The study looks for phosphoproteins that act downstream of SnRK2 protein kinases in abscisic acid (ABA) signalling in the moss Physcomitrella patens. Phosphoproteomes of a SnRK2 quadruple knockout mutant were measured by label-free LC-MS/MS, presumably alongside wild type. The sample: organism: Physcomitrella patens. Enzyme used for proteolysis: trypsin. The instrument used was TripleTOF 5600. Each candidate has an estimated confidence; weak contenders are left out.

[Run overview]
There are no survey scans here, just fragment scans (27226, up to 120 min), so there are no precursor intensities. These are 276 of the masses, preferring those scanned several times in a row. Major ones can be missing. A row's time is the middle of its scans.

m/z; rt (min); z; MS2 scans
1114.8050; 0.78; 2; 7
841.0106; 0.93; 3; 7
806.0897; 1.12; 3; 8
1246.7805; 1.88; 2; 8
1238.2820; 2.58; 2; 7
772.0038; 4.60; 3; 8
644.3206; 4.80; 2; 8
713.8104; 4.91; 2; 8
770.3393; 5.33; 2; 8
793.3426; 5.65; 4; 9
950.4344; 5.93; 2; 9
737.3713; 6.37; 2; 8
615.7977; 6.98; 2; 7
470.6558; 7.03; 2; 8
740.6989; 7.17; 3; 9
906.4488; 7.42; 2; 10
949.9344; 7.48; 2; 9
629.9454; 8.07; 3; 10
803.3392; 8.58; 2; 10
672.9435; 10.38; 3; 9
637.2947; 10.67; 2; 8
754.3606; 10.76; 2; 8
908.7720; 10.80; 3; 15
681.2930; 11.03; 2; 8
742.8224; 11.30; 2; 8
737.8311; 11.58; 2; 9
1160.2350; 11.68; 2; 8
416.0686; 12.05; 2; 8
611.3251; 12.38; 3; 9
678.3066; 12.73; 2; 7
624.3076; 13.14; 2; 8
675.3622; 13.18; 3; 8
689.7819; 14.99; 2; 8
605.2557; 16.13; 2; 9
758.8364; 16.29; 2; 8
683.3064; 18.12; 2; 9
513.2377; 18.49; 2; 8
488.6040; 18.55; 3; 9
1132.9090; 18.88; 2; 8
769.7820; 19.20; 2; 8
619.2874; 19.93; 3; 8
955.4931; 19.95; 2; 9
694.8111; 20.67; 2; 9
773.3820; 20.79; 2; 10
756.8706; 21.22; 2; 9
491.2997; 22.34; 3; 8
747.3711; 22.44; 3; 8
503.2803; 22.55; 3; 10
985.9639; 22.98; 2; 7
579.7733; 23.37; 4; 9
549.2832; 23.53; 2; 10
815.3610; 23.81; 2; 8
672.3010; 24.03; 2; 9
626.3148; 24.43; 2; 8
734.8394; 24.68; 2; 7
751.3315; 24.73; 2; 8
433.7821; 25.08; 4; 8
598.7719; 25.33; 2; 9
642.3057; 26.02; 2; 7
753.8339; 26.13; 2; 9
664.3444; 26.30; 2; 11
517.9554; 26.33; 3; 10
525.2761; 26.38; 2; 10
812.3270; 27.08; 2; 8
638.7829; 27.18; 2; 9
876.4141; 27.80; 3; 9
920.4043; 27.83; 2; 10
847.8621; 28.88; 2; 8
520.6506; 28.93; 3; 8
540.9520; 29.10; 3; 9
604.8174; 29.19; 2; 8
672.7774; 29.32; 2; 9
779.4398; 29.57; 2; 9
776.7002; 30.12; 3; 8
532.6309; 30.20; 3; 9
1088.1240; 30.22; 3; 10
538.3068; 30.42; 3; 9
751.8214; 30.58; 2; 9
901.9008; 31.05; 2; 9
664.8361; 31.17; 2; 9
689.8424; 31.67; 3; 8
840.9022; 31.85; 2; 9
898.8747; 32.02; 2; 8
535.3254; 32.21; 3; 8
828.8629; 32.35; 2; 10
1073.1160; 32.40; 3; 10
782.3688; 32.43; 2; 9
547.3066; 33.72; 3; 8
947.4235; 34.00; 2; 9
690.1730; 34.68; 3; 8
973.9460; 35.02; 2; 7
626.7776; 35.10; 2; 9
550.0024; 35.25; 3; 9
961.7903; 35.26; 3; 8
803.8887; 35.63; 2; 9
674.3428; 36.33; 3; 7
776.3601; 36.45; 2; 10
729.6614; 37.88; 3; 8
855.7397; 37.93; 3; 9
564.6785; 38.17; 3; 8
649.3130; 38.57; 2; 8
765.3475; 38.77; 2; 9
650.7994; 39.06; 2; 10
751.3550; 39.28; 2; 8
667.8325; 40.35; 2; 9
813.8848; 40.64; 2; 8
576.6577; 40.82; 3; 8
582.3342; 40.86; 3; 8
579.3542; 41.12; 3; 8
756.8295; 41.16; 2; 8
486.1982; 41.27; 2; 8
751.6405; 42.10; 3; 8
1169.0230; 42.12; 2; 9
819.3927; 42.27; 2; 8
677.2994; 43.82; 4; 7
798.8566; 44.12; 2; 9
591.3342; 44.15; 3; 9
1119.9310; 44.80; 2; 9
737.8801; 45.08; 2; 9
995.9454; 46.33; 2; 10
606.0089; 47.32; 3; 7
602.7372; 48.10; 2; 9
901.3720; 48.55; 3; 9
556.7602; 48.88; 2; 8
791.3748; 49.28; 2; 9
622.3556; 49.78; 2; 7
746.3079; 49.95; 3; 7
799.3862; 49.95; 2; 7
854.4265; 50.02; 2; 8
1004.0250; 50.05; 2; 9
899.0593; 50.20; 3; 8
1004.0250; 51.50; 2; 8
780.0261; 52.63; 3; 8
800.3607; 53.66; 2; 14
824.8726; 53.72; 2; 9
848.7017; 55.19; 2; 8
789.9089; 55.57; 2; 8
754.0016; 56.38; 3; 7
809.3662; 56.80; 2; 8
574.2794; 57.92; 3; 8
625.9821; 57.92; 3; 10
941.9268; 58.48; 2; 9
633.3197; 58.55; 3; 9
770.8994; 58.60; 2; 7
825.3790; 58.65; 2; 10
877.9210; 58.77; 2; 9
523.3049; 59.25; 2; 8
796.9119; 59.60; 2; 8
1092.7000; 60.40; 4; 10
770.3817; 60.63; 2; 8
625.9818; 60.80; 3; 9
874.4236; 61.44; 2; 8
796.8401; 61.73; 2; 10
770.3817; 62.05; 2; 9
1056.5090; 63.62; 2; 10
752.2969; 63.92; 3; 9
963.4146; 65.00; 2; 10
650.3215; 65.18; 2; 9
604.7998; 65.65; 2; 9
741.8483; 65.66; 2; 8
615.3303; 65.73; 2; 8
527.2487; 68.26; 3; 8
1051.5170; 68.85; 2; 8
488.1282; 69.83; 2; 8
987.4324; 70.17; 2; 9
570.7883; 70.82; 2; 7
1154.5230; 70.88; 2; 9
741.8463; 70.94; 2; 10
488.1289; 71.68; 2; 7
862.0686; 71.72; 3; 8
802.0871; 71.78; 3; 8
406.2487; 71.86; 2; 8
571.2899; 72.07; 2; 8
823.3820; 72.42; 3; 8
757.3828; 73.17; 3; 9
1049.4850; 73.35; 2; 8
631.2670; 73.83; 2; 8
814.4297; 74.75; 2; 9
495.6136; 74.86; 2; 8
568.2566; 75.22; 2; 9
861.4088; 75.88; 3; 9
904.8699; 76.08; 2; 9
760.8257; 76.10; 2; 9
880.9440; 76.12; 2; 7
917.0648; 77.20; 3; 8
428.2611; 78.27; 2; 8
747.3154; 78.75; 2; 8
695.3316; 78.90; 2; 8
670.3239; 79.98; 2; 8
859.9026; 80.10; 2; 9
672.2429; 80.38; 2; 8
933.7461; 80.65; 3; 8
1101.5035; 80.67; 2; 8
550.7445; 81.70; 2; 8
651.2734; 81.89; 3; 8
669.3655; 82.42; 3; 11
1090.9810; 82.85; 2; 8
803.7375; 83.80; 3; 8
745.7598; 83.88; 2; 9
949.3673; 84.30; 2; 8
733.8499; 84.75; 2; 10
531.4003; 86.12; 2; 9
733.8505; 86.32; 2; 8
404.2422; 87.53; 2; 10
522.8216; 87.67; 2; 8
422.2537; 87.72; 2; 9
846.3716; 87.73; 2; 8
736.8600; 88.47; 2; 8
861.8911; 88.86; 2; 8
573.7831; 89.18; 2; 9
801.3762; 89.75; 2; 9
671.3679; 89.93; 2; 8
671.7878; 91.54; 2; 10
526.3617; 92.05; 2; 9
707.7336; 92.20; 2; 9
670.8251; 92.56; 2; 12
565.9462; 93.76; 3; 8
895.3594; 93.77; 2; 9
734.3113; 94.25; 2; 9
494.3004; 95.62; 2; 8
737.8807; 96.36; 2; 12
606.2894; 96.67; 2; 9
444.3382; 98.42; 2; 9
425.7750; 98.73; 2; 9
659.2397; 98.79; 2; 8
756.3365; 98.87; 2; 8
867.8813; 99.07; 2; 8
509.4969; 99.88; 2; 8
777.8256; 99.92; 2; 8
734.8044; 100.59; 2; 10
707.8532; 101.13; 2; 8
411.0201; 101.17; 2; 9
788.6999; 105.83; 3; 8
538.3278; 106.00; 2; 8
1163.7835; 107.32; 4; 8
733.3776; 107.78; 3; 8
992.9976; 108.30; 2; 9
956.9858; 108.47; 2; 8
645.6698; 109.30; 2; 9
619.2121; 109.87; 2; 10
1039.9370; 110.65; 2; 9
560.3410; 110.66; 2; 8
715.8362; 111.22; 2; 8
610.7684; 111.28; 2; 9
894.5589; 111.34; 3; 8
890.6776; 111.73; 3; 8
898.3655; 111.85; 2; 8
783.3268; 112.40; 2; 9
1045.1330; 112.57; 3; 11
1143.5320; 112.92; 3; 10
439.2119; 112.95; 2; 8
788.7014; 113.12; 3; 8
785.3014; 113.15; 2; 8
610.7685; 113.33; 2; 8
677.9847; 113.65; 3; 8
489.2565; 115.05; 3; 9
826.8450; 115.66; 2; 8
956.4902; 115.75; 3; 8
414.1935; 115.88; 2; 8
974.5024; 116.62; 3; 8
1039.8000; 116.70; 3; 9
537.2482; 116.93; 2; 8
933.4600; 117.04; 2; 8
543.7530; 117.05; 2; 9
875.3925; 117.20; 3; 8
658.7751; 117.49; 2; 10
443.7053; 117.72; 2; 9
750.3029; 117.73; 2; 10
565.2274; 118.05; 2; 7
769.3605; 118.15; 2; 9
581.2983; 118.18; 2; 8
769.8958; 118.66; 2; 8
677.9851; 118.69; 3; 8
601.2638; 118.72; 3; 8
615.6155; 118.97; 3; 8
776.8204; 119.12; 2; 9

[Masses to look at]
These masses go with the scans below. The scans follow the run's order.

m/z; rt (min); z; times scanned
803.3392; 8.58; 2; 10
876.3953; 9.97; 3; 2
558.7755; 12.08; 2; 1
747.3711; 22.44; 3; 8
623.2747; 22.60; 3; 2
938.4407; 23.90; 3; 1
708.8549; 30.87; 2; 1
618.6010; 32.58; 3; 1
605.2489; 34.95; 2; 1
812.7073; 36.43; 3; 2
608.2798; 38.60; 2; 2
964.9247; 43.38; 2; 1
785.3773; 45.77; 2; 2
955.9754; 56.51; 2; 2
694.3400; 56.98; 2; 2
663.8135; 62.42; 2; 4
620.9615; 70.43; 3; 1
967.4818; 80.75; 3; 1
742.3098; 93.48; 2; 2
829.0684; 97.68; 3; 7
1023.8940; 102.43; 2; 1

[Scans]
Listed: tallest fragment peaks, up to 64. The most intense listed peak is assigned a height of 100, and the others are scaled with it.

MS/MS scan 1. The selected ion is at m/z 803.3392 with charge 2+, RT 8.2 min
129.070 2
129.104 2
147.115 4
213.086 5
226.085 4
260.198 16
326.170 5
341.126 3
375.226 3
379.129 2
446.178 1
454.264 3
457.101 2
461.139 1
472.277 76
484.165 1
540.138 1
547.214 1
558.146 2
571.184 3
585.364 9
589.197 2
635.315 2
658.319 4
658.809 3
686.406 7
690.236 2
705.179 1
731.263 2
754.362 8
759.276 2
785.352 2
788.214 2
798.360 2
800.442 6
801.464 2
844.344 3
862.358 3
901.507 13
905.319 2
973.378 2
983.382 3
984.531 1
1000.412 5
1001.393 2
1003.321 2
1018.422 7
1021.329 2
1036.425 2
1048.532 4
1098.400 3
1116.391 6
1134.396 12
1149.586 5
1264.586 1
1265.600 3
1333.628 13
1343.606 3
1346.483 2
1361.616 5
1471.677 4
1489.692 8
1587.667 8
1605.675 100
Leading candidate: SSS(ph)DTM(ox)TNTLPDLK (prob. 70%) or SS(ph)SDTM(ox)TNTLPDLK (prob. 20%) or S(ph)SSDTM(ox)TNTLPDLK (prob. 10%)
The site of the modification is ambiguous.
Peak labels under the best match: 1605.675 parent | 472.277 y4 | 260.198 y2 | 1333.628 y12-H3PO4 | 901.507 y8 | 1134.396 b10 | 585.364 y5 | 754.362 parent-H3PO4++ | 686.406 y6 | 800.442 y7 | 1116.391 b10-H2O | 1361.616 b13-H3PO4 | 326.170 int(LPD) | 1149.586 y10 | 213.086 int(PD) | 147.115 y1 | 1048.532 y9 | 375.226 y3 | 454.264 y4-H2O | 1036.425 b10-H3PO4 | 1003.321 b9-H2O | 788.214 b7-H2O | 129.104 y1-H2O | 558.146 b5 | 1346.483 b12 | 1021.329 b9 | 457.101 b4 | 705.179 b6 | 1264.586 y11 | 540.138 b5-H2O

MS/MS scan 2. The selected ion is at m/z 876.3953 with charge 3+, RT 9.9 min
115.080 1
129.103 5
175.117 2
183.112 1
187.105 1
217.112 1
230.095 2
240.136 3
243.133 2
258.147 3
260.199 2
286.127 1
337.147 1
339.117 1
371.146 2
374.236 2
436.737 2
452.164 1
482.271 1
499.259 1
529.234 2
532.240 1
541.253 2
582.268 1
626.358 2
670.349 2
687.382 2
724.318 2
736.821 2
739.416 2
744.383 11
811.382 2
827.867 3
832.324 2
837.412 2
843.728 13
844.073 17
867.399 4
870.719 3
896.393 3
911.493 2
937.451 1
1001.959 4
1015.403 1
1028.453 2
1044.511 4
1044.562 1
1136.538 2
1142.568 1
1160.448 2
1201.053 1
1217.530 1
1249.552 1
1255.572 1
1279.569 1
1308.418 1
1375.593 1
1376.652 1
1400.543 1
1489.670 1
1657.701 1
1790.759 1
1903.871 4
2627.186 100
Leading candidate: KES(ph)ISVLGDENDTDGDKGPSENLK (prob. 65%) or KESIS(ph)VLGDENDTDGDKGPSENLK (prob. 25%)
The site of the modification is ambiguous.
Peak labels under the best match: 843.728 parent-H3PO4+++ | 744.383 y7 | 129.103 y1-H2O | 1001.959 y19++ | 1903.871 y18 | 870.719 parent-NH3+++ | 240.136 b2-H2O | 258.147 b2 | 724.318 b6 | 837.412 b7 | 1136.538 y22-H3PO4++ | 670.349 y6-NH3 | 260.199 y2 | 736.821 y14-NH3++ | 626.358 b6-H3PO4 | 374.236 y3 | 911.493 b9-H3PO4 | 436.737 y8++ | 1489.670 y14 | 1201.053 y23-H3PO4++ | 1657.701 b16-H3PO4 | 1790.759 y17

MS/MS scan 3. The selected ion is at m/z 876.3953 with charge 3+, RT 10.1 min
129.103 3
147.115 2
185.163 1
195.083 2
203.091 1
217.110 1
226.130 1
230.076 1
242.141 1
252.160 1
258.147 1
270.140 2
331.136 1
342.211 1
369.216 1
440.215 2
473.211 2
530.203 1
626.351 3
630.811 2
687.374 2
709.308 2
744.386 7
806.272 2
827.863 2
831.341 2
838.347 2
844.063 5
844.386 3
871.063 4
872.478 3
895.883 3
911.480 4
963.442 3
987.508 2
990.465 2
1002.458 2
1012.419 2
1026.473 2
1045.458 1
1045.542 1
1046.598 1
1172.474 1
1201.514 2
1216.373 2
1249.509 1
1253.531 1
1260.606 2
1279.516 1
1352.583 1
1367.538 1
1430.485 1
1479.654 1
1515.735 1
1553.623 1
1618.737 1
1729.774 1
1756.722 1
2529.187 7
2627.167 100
Leading candidate: KES(ph)ISVLGDENDTDGDKGPSENLK (prob. 50%) or KESIS(ph)VLGDENDTDGDKGPSENLK (prob. 40%)
The site of the modification is ambiguous.
Peak labels under the best match: 2627.167 parent | 744.386 y7 | 911.480 b9-H3PO4 | 895.883 y17++ | 872.478 y8 | 626.351 b6-H3PO4 | 129.103 y1-H2O | 687.374 y6 | 1260.606 y12 | 147.115 y1 | 630.811 y12++ | 987.508 y9 | 258.147 b2 | 1618.737 y15

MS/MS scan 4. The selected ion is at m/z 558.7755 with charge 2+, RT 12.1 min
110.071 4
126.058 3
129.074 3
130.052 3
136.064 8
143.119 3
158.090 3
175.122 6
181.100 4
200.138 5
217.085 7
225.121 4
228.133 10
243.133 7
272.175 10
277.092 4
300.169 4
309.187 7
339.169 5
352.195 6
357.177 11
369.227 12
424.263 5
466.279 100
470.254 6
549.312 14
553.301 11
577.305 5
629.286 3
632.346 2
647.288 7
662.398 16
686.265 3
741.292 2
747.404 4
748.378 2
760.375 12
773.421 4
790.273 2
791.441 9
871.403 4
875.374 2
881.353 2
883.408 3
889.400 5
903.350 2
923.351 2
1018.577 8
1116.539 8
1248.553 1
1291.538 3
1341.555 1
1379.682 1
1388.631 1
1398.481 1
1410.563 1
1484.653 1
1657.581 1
Leading candidate: GGLELT(ph)PPPR (prob. 99%)
Peak labels: 466.279 y4 | 662.398 y6-H3PO4 | 549.312 y5-H3PO4 | 760.375 y6 | 369.227 y3 | 357.177 b4 | 553.301 b6-H3PO4 | 228.133 b3 | 272.175 y2 | 791.441 y7-H3PO4 | 1116.539 parent | 647.288 y5 | 243.133 int(LE) | 175.122 y1 | 352.195 y3-NH3 | 470.254 b5 | 339.169 b4-H2O | 200.138 a3 | 871.403 y7-H2O | 747.404 b8-H3PO4 | 158.090 y1-NH3 | 629.286 y5-H2O

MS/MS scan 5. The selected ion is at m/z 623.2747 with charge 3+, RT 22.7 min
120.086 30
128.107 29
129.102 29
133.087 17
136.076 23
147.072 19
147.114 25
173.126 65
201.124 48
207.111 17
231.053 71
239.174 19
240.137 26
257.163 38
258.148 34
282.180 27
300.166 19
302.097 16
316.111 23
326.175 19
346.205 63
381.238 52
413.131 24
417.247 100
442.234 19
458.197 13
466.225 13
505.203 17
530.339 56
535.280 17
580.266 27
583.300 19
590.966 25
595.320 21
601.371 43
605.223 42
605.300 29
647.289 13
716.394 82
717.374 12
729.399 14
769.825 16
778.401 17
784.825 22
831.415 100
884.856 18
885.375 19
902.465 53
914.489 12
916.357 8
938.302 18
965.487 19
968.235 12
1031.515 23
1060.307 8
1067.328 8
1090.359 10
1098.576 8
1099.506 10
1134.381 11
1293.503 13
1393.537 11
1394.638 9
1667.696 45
Leading candidate: VTVEC(gsh)EADDALAAQK (prob. 85%)
Peak labels: 417.247 y4 | 831.415 y8 | 716.394 y7 | 173.126 a2 | 346.205 y3 | 530.339 y5 | 902.465 y9 | 201.124 b2 | 1667.696 y13 | 601.371 y6 | 257.163 y2-H2O | 258.148 y2-NH3 | 129.102 y1-H2O | 282.180 b3-H2O | 147.114 y1 | 1031.515 y10 | 784.825 y12++ | 884.856 y14++

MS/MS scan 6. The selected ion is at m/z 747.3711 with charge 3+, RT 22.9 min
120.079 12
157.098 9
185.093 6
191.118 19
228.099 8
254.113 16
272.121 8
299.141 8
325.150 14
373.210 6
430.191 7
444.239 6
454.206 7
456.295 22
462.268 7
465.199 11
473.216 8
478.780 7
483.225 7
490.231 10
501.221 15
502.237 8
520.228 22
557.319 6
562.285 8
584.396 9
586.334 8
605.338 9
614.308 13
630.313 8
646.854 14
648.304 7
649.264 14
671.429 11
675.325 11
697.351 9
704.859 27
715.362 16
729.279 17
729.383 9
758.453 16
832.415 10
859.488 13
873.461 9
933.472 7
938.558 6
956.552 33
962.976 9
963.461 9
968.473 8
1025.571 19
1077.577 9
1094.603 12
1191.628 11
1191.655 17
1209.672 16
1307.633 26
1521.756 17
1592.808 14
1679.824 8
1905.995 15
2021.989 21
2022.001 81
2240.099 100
Leading candidate: AFPSSASAITPSS(ph)PTSSKPALR (prob. 98%)
Peak labels: 2240.099 parent | 956.552 y9 | 704.859 y13++ | 1307.633 y12 | 456.295 y4 | 2021.989 y20 | 1025.571 y10-H3PO4 | 191.118 a2 | 1521.756 y14 | 1209.672 y12-H3PO4 | 758.453 y7 | 1592.808 y15 | 859.488 y8 | 120.079 imm F | 671.429 y6 | 490.231 b5 | 832.415 b9 | 962.976 y19++ | 605.338 y12-H3PO4++ | 584.396 y5 | 1679.824 y16 | 562.285 y10++ | 430.191 int(PSSAS) | 478.780 y9++ | 648.304 b7 | 933.472 b10 | 373.210 int(SAIT) | 938.558 y9-H2O

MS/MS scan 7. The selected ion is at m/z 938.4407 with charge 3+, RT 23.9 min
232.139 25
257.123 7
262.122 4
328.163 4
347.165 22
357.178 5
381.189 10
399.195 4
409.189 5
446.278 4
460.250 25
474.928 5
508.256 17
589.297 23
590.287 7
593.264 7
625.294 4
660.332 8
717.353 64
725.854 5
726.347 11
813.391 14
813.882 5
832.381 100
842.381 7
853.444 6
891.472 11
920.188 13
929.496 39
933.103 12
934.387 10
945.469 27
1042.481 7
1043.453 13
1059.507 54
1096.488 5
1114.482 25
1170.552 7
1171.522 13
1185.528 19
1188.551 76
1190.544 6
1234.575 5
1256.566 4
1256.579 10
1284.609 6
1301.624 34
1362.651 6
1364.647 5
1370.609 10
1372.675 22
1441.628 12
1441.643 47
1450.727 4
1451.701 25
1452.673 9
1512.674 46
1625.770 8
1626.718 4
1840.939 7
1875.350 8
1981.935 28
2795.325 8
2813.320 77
Leading candidate: GFGFVTM(ox)ESAAAANAAIENLDGAELDGR (prob. 99%)
Peak labels: 832.381 y8 | 2813.320 parent | 1188.551 y11 | 717.353 y7 | 1059.507 y10 | 1441.643 b15 | 1512.674 b16 | 1301.624 y12 | 1981.935 b20 | 945.469 y9 | 460.250 y4 | 232.139 y2 | 1114.482 b11 | 589.297 y5 | 347.165 y3 | 1372.675 y13 | 1185.528 b12 | 508.256 b5 | 1043.453 b10 | 1171.522 y11-NH3 | 1370.609 b14 | 660.332 y6 | 1625.770 b17 | 257.123 int(AAN) | 1042.481 y10-NH3 | 1170.552 y11-H2O | 1284.609 y12-NH3 | 409.189 b4 | 1096.488 b11-H2O | 357.178 int(IEN) | 328.163 int(AAAN) | 1256.566 b13 | 262.122 b3

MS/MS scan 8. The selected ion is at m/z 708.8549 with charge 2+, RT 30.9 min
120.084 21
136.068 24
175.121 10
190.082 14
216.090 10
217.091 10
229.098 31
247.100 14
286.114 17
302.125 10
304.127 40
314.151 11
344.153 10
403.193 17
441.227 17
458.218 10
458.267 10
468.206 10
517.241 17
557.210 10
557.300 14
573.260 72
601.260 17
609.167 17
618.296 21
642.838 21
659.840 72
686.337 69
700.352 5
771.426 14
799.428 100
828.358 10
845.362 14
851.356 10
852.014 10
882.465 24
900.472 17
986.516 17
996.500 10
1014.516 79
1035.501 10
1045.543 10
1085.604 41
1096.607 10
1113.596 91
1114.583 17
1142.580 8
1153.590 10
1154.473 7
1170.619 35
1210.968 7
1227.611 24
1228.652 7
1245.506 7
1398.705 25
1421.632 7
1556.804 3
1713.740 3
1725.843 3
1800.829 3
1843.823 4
Leading candidate: RSVDDLITNVGGGGG (prob. 99%)
Peak labels: 799.428 b7 | 1113.596 b10 | 1014.516 b9 | 573.260 b5 | 686.337 b6 | 304.127 y5 | 1170.619 b11 | 1227.611 b12 | 882.465 b8-H2O | 618.296 y8 | 642.838 b13++ | 517.241 y7 | 403.193 y6 | 601.260 y8-NH3 | 900.472 b8 | 247.100 y4 | 190.082 y3 | 557.300 b10++ | 996.500 b9-H2O | 1153.590 b11-NH3 | 700.352 parent-NH3++

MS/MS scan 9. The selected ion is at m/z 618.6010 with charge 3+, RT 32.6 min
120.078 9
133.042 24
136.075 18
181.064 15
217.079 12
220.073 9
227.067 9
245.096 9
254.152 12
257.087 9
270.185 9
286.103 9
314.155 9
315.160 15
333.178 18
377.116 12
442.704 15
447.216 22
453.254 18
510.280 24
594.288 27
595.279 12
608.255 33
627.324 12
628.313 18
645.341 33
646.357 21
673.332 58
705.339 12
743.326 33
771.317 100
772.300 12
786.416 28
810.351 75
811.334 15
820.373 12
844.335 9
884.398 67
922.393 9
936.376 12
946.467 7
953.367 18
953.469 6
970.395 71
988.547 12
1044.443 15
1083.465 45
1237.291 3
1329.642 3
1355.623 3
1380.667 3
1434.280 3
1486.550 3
Leading candidate: RLS(ph)NGYLC(cam)SEFNEGK (prob. 99%)
Peak labels: 771.317 b6 | 810.351 y7 | 970.395 y8 | 884.398 b7 | 673.332 b6-H3PO4 | 1083.465 y9 | 608.255 b5 | 743.326 a6 | 786.416 b7-H3PO4 | 594.288 y5 | 133.042 imm C(cam) | 510.280 b5-H3PO4 | 447.216 y4 | 953.367 y8-NH3 | 136.075 imm Y | 333.178 y3 | 453.254 b4-H3PO4 | 442.704 b7++ | 315.160 y3-H2O | 1044.443 b8 | 946.467 b8-H3PO4

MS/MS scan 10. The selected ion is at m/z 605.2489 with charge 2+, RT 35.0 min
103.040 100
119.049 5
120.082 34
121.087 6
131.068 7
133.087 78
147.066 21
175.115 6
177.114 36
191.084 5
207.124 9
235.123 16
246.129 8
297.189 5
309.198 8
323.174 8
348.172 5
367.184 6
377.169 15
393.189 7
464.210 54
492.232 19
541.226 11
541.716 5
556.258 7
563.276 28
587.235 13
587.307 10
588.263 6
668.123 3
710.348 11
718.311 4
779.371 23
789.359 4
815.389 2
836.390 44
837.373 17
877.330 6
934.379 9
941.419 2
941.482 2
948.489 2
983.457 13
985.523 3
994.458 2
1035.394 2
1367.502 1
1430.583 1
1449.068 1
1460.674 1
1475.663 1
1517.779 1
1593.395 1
Leading candidate: GAFGS(ph)FVSSDR (prob. 99%)
Peak labels: 464.210 y4 | 836.390 y8-H3PO4 | 120.082 imm F | 563.276 y5 | 779.371 y7-H3PO4 | 492.232 y9-H3PO4++ | 983.457 y9-H3PO4 | 710.348 y6 | 541.226 y9++ | 934.379 y8 | 556.258 parent-H3PO4++ | 877.330 y7 | 121.087 imm F isotope | 1035.394 b10

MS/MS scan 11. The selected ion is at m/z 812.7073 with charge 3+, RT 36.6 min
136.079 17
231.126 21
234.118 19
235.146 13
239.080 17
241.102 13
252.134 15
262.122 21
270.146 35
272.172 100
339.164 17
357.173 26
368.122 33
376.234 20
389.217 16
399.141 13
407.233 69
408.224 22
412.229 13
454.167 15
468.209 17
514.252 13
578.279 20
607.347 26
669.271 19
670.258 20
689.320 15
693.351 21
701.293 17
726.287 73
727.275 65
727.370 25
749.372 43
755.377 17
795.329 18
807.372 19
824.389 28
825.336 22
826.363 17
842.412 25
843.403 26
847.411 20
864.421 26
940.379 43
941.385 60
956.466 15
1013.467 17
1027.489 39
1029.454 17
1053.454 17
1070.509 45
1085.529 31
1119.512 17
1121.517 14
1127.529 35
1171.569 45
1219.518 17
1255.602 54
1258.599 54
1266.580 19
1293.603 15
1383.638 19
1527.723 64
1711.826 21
Leading candidate: KHPDADSLYVEQIDVGEST(ph)PR (prob. 75%) or KHPDADSLYVEQIDVGES(ph)TPR (prob. 20%)
The site of the modification is ambiguous.
Peak labels under the best match: 272.172 y2 | 726.287 y6 | 1255.602 b11 | 940.379 y8 | 1027.489 b9 | 843.403 y14++ | 864.421 b8 | 842.412 y8-H3PO4 | 727.370 y7-H3PO4 | 825.336 y7 | 847.411 b8-NH3 | 669.271 y5 | 1383.638 b12 | 1053.454 y9 | 514.252 b9++

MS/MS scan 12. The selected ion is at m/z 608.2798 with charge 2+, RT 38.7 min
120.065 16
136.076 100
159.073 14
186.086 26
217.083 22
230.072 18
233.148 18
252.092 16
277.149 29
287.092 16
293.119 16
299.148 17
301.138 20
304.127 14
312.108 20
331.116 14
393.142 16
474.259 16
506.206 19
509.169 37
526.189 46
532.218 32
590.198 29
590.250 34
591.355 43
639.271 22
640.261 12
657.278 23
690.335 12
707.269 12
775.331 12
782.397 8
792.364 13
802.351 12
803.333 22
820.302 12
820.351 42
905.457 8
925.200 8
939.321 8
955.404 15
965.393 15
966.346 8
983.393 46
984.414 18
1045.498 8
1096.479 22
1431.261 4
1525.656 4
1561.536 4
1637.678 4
Leading candidate: EGQNDIYYIT (prob. 70%)
Peak labels: 136.076 imm Y | 526.189 b5-H2O | 983.393 b8 | 820.351 b7 | 657.278 b6 | 639.271 b6-H2O | 1096.479 b9 | 233.148 y2 | 120.065 y1 | 955.404 a8 | 965.393 b8-H2O | 159.073 a2 | 640.261 b6-NH3

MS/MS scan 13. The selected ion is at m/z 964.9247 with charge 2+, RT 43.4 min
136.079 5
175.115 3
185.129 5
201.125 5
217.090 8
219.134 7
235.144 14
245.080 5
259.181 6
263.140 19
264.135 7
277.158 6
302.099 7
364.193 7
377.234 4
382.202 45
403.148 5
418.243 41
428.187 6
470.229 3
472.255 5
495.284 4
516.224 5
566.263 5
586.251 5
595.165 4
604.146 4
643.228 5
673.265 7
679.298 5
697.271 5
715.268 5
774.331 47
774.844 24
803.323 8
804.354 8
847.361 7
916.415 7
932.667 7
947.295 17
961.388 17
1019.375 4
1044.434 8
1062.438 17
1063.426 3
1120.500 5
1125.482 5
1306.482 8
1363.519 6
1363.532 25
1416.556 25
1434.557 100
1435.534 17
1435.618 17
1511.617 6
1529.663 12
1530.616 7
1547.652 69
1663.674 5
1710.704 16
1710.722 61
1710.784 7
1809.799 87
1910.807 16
Leading candidate: GTGPDSAEM(ox)VTDEGAIYVT (prob. 90%)
Peak labels: 1434.557 b15 | 1809.799 b18 | 1547.652 b16 | 1710.722 b17 | 382.202 y3 | 1363.532 b14 | 1416.556 b15-H2O | 263.140 int(YV) | 961.388 b10 | 1062.438 b11 | 235.144 int(YV-CO) | 1529.663 b16-H2O | 1044.434 b11-H2O | 219.134 y2 | 302.099 int(DEG) | 364.193 y3-H2O | 136.079 imm Y | 185.129 int(AI) | 201.125 y2-H2O | 403.148 int(DSAE) | 586.251 b7 | 697.271 b8-H2O | 495.284 y4

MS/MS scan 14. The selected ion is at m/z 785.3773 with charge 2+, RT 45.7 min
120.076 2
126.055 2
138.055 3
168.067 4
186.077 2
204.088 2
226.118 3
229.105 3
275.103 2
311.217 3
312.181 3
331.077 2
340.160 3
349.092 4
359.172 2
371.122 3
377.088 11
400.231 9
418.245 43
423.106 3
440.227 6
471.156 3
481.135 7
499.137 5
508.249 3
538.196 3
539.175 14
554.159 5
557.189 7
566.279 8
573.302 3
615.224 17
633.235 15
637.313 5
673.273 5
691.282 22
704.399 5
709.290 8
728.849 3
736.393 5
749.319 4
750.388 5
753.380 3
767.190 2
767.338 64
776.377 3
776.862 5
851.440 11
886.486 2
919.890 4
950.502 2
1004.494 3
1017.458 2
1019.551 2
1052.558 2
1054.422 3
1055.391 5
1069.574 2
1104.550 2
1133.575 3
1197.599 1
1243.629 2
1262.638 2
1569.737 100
Leading candidate: IPQNS(ph)VTLAPM(ox)FR (prob. 90%)
Peak labels: 851.440 y7 | 566.279 y4 | 637.313 y5 | 750.388 y6 | 736.393 parent-H3PO4++ | 776.862 parent-NH3++ | 728.849 y12++ | 753.380 parent-CH4SO++ | 776.377 parent-H2O++ | 1133.575 y10-H3PO4 | 1004.494 b9 | 950.502 y8 | 1019.551 y9-H3PO4

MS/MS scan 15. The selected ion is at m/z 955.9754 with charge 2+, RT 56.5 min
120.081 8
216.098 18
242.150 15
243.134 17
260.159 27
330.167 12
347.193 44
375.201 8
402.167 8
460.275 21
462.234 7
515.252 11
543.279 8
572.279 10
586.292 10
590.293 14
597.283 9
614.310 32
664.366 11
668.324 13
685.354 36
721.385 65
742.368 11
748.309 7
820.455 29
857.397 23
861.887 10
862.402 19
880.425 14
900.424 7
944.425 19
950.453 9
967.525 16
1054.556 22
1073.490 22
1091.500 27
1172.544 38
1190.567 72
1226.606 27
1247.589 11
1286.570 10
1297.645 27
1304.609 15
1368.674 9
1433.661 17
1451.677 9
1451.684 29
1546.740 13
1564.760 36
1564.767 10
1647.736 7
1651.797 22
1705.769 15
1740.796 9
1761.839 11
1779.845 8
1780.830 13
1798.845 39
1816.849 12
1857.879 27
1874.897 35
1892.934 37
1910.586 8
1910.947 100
Leading candidate: LVDTNAAGDSFVGGFLSQL (prob. 99%)
Peak labels: 1910.947 parent | 1190.567 b12 | 721.385 y7 | 347.193 y3 | 1172.544 b12-H2O | 685.354 b7 | 614.310 b6 | 820.455 y8 | 1226.606 y12 | 1297.645 y13 | 260.159 y2 | 1091.500 b11 | 857.397 b9 | 1651.797 b17 | 1054.556 y10 | 1073.490 b11-H2O | 460.275 y4 | 944.425 b10 | 216.098 int(TN) | 1433.661 b15-H2O | 243.134 y2-NH3 | 967.525 y9 | 242.150 y2-H2O | 1304.609 b14 | 668.324 b7-NH3 | 1780.830 y18-NH3 | 1546.740 b16-H2O | 330.167 y3-NH3 | 1761.839 b18-H2O | 664.366 y6 | 742.368 b8 | 1247.589 b13 | 1564.767 b16 | 1451.677 b15 | 597.283 b6-NH3 | 1368.674 y14 | 375.201 int(GGFL) | 1779.845 b18 | 543.279 b5 | 120.081 imm F

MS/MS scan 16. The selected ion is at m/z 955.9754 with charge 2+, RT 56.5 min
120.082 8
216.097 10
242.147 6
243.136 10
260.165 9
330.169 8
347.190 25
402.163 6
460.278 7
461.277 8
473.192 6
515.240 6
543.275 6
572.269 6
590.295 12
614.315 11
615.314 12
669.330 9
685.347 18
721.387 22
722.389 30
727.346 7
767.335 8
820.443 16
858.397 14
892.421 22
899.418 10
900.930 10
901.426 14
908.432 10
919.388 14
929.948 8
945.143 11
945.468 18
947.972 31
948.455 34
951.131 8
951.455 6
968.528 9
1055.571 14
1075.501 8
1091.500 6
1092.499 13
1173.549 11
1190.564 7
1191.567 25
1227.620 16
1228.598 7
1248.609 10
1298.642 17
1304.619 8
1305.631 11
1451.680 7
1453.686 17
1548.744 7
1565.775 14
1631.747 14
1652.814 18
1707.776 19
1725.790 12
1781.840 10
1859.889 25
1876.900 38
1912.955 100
Same precursor as scan 15 and at about the same time. Recurring here: that scan's b12, b14, b15, y2, y3, y4, y7 and y8.
Leading candidate: LVDTNAAGDSFVGGFLSQL (prob. 99%)
Peak labels: 347.190 y3 | 721.387 y7 | 685.347 b7 | 820.443 y8 | 1565.775 y16-H2O | 1173.549 b12-NH3 | 1305.631 b14 isotope | 614.315 b6 | 243.136 y2-NH3 | 260.165 y2 | 330.169 y3-NH3 | 1304.619 b14 | 120.082 imm F | 460.278 y4 | 1190.564 b12 | 1451.680 b15 | 543.275 b5 | 402.163 int(DTNA) | 1091.500 b11

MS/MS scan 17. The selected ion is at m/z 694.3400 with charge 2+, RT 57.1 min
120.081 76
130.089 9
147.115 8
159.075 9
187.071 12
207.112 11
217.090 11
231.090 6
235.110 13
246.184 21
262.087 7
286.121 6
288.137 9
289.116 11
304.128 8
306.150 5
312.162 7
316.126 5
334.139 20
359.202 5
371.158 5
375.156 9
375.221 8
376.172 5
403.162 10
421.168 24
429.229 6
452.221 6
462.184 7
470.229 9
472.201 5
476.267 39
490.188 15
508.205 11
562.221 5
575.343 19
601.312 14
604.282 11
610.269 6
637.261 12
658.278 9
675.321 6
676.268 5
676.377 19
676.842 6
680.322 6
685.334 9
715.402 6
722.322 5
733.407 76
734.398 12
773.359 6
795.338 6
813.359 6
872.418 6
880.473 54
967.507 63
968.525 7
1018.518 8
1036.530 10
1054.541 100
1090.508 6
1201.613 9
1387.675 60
Leading candidate: DAFSSFGTVTEVK (prob. 99%)
Peak labels: 1054.541 y10 | 733.407 y7 | 120.081 imm F | 967.507 y9 | 1387.675 parent | 880.473 y8 | 476.267 y4 | 421.168 b4 | 246.184 y2 | 334.139 b3 | 676.377 y6 | 575.343 y5 | 490.188 b5-H2O | 601.312 y11++ | 187.071 b2 | 637.261 b6-H2O | 508.205 b5 | 403.162 b4-H2O | 1036.530 y10-H2O | 159.075 a2 | 685.334 parent-H2O++ | 1201.613 y11 | 375.221 y3 | 147.115 y1 | 795.338 b8-H2O | 715.402 y7-H2O | 316.126 b3-H2O | 306.150 a3

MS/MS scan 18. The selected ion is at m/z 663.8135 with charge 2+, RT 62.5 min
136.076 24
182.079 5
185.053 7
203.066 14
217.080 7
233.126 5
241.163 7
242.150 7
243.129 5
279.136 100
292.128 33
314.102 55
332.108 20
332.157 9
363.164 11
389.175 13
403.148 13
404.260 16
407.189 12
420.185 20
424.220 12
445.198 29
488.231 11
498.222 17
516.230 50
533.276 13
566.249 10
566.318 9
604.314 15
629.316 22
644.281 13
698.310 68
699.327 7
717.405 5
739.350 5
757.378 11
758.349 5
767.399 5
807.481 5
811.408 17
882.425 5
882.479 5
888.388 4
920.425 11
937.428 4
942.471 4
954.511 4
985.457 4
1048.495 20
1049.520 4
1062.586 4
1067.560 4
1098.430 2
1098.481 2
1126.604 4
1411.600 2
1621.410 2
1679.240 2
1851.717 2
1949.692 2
Leading candidate: DSEIAIGAYQPY (prob. 99%)
Peak labels: 279.136 y2 | 698.310 y6 | 314.102 b3-H2O | 516.230 b5 | 292.128 int(YQ) | 445.198 b4 | 136.076 imm Y | 629.316 b6 | 332.108 b3 | 420.185 int(GAYQ) | 1048.495 b10 | 498.222 b5-H2O | 811.408 y7 | 203.066 b2 | 407.189 y3 | 757.378 b8 | 363.164 int(AYQ) | 488.231 a5 | 920.425 b9 | 242.150 int(AIG) | 185.053 b2-H2O | 217.080 int(SE) | 182.079 y1 | 739.350 b8-H2O | 882.425 y8

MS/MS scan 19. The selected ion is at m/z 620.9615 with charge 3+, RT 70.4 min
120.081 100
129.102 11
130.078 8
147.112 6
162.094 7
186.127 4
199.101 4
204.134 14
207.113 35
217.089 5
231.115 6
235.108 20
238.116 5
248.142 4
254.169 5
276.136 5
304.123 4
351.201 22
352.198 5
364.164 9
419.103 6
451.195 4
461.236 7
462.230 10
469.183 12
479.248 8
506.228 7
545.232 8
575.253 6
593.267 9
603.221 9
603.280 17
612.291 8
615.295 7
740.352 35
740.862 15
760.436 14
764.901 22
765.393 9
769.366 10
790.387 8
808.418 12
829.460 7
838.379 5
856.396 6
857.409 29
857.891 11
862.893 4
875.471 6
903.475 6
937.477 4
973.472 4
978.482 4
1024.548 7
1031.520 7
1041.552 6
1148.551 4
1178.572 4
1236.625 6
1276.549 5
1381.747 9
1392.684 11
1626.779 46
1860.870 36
Leading candidate: FSFSDRPPS(ph)PAIQFGK (prob. 95%) or FSFS(ph)DRPPSPAIQFGK (prob. 5%)
The site of the modification is ambiguous.
Peak labels under the best match: 120.081 imm F | 1626.779 y14 | 1860.870 parent | 207.113 a2 | 740.352 y13++ | 857.409 y15++ | 764.901 y14-H3PO4++ | 351.201 y3 | 235.108 b2 | 760.436 y7 | 204.134 y2 | 808.418 y15-H3PO4++ | 857.891 b15++ | 129.102 y1-H2O | 1392.684 y12 | 462.230 y4-NH3 | 1381.747 y13-H3PO4 | 364.164 b3-H2O | 615.295 parent-NH3+++ | 829.460 y8-H3PO4 | 147.112 y1 | 276.136 int(QF) | 451.195 b4-H2O | 248.142 int(QF-CO)

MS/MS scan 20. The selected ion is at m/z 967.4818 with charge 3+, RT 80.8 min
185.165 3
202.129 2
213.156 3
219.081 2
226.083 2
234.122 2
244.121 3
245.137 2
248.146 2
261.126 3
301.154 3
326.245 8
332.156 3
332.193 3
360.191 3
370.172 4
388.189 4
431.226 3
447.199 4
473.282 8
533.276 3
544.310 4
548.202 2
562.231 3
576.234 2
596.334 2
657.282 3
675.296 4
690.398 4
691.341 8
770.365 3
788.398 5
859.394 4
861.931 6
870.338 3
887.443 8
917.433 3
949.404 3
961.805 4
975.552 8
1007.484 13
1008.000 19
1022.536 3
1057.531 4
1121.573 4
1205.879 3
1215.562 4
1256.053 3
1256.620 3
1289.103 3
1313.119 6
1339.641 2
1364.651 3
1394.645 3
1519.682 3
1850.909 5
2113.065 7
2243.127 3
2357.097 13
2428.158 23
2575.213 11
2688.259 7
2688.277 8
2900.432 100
Leading candidate: IVLM(ox)ADEVYQQNVYQDERPFISAR (prob. 90%)
Peak labels: 2900.432 parent | 2428.158 y20 | 2357.097 y19 | 1007.484 y16++ | 2575.213 y21 | 473.282 b4 | 691.341 y11++ | 2688.277 y22 | 975.552 y8 | 326.245 b3 | 887.443 b8 | 2113.065 y17 | 861.931 y14++ | 1850.909 y15 | 788.398 b7 | 961.805 parent-NH3+++ | 690.398 y6 | 544.310 b5 | 770.365 b7-H2O | 185.165 a2 | 917.433 y15-NH3++ | 1364.651 y11-NH3 | 213.156 b2

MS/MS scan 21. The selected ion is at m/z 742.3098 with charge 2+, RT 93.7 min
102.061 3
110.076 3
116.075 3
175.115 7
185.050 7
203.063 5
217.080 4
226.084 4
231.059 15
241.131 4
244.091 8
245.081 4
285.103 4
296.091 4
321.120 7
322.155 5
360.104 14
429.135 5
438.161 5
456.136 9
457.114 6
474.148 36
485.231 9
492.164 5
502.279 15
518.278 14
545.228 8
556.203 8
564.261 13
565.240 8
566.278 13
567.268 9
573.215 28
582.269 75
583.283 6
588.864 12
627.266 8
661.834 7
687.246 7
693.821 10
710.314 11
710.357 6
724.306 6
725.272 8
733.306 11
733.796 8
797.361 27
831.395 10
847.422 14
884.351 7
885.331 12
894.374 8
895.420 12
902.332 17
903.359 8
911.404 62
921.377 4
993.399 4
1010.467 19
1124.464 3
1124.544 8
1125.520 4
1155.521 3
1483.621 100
Leading candidate: DDENVNSQP(ox)FM(ox)R (prob. 75%)
Peak labels: 1483.621 parent | 582.269 y4 | 911.404 y7 | 474.148 b4 | 573.215 b5 | 797.361 y6 | 1010.467 y8 | 231.059 b2 | 360.104 b3 | 564.261 y4-H2O | 885.331 b8-NH3 | 710.314 parent-CH4SO++ | 733.306 parent-H2O++ | 456.136 b4-H2O | 244.091 int(EN) | 565.240 y4-NH3 | 733.796 parent-NH3++ | 894.374 y7-NH3 | 884.351 b8-H2O | 457.114 b4-NH3 | 322.155 y2 | 203.063 a2 | 226.084 int(EN-H2O)

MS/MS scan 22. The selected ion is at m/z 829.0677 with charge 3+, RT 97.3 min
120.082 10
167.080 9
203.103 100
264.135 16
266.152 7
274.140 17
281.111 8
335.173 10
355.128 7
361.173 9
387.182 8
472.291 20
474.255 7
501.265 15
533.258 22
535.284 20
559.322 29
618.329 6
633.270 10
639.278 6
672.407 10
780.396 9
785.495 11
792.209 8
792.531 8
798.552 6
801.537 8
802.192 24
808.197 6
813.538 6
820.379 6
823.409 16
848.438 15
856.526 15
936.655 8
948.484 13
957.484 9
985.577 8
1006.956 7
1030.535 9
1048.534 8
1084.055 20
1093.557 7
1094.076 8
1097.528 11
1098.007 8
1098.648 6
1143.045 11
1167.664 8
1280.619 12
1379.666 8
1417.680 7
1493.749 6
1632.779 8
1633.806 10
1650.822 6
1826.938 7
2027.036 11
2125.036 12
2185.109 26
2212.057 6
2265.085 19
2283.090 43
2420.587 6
Leading candidate: SLS(ph)PPAPDTLSSITEAHQVISAPS (prob. 60%) or S(ph)LSPPAPDTLSSITEAHQVISAPS (prob. 20%)
The site of the modification is ambiguous.
Peak labels under the best match: 203.103 y2 | 2283.090 b22 | 2185.109 b22-H3PO4 | 535.284 b6-H3PO4 | 2265.085 b22-H2O | 274.140 y3 | 2125.036 b20 | 1097.528 b21-H2O++ | 2027.036 b20-H3PO4 | 1143.045 y22++ | 633.270 b6 | 957.484 b19-H3PO4++ | 361.173 y4 | 1098.007 b21-NH3++ | 1048.534 b11-H3PO4 | 266.152 int(PPA) | 474.255 y5 | 2212.057 b21 | 618.329 y12-NH3++

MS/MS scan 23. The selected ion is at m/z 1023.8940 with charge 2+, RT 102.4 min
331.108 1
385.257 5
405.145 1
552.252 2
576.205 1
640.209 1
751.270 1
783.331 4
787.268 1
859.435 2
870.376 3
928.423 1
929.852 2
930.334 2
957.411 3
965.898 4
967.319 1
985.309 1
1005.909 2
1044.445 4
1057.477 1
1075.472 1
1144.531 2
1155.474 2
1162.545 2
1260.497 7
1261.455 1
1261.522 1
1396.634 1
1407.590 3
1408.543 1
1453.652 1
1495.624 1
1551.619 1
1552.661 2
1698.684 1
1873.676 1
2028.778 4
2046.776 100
Leading candidate: STC(cam)M(ox)GSFSESSSSGSS(ph)PLR (prob. 90%)
Peak labels: 2046.776 parent | 1260.497 y12 | 385.257 y3 | 1044.445 y10 | 783.331 y7 | 1407.590 y13 | 957.411 y9 | 870.376 y8 | 1162.545 y12-H3PO4 | 1155.474 y11-H2O | 552.252 y4 | 859.435 y9-H3PO4 | 929.852 y17++ | 331.108 b3-H2O | 1396.634 y14-H3PO4 | 1551.619 y15 | 1698.684 y16 | 640.209 b6 | 787.268 b7 | 1453.652 y15-H3PO4

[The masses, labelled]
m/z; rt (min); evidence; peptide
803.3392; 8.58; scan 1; SSS(ph)DTM(ox)TNTLPDLK (site uncertain)
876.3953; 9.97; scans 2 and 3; KES(ph)ISVLGDENDTDGDKGPSENLK (site uncertain)
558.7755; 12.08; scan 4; GGLELT(ph)PPPR
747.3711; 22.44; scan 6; AFPSSASAITPSS(ph)PTSSKPALR
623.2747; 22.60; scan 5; VTVEC(gsh)EADDALAAQK
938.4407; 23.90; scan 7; GFGFVTM(ox)ESAAAANAAIENLDGAELDGR
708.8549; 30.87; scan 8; RSVDDLITNVGGGGG
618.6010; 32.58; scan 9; RLS(ph)NGYLC(cam)SEFNEGK
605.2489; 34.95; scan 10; GAFGS(ph)FVSSDR
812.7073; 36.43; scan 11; KHPDADSLYVEQIDVGEST(ph)PR (site uncertain)
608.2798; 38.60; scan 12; EGQNDIYYIT (uncertain)
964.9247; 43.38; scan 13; GTGPDSAEM(ox)VTDEGAIYVT
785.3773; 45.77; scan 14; IPQNS(ph)VTLAPM(ox)FR
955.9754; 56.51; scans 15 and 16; LVDTNAAGDSFVGGFLSQL
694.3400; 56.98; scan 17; DAFSSFGTVTEVK
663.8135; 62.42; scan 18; DSEIAIGAYQPY
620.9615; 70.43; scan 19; FSFSDRPPS(ph)PAIQFGK (site uncertain)
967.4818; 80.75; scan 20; IVLM(ox)ADEVYQQNVYQDERPFISAR
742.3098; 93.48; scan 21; DDENVNSQP(ox)FM(ox)R (uncertain)
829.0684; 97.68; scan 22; SLS(ph)PPAPDTLSSITEAHQVISAPS (uncertain)
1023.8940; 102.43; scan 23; STC(cam)M(ox)GSFSESSSSGSS(ph)PLR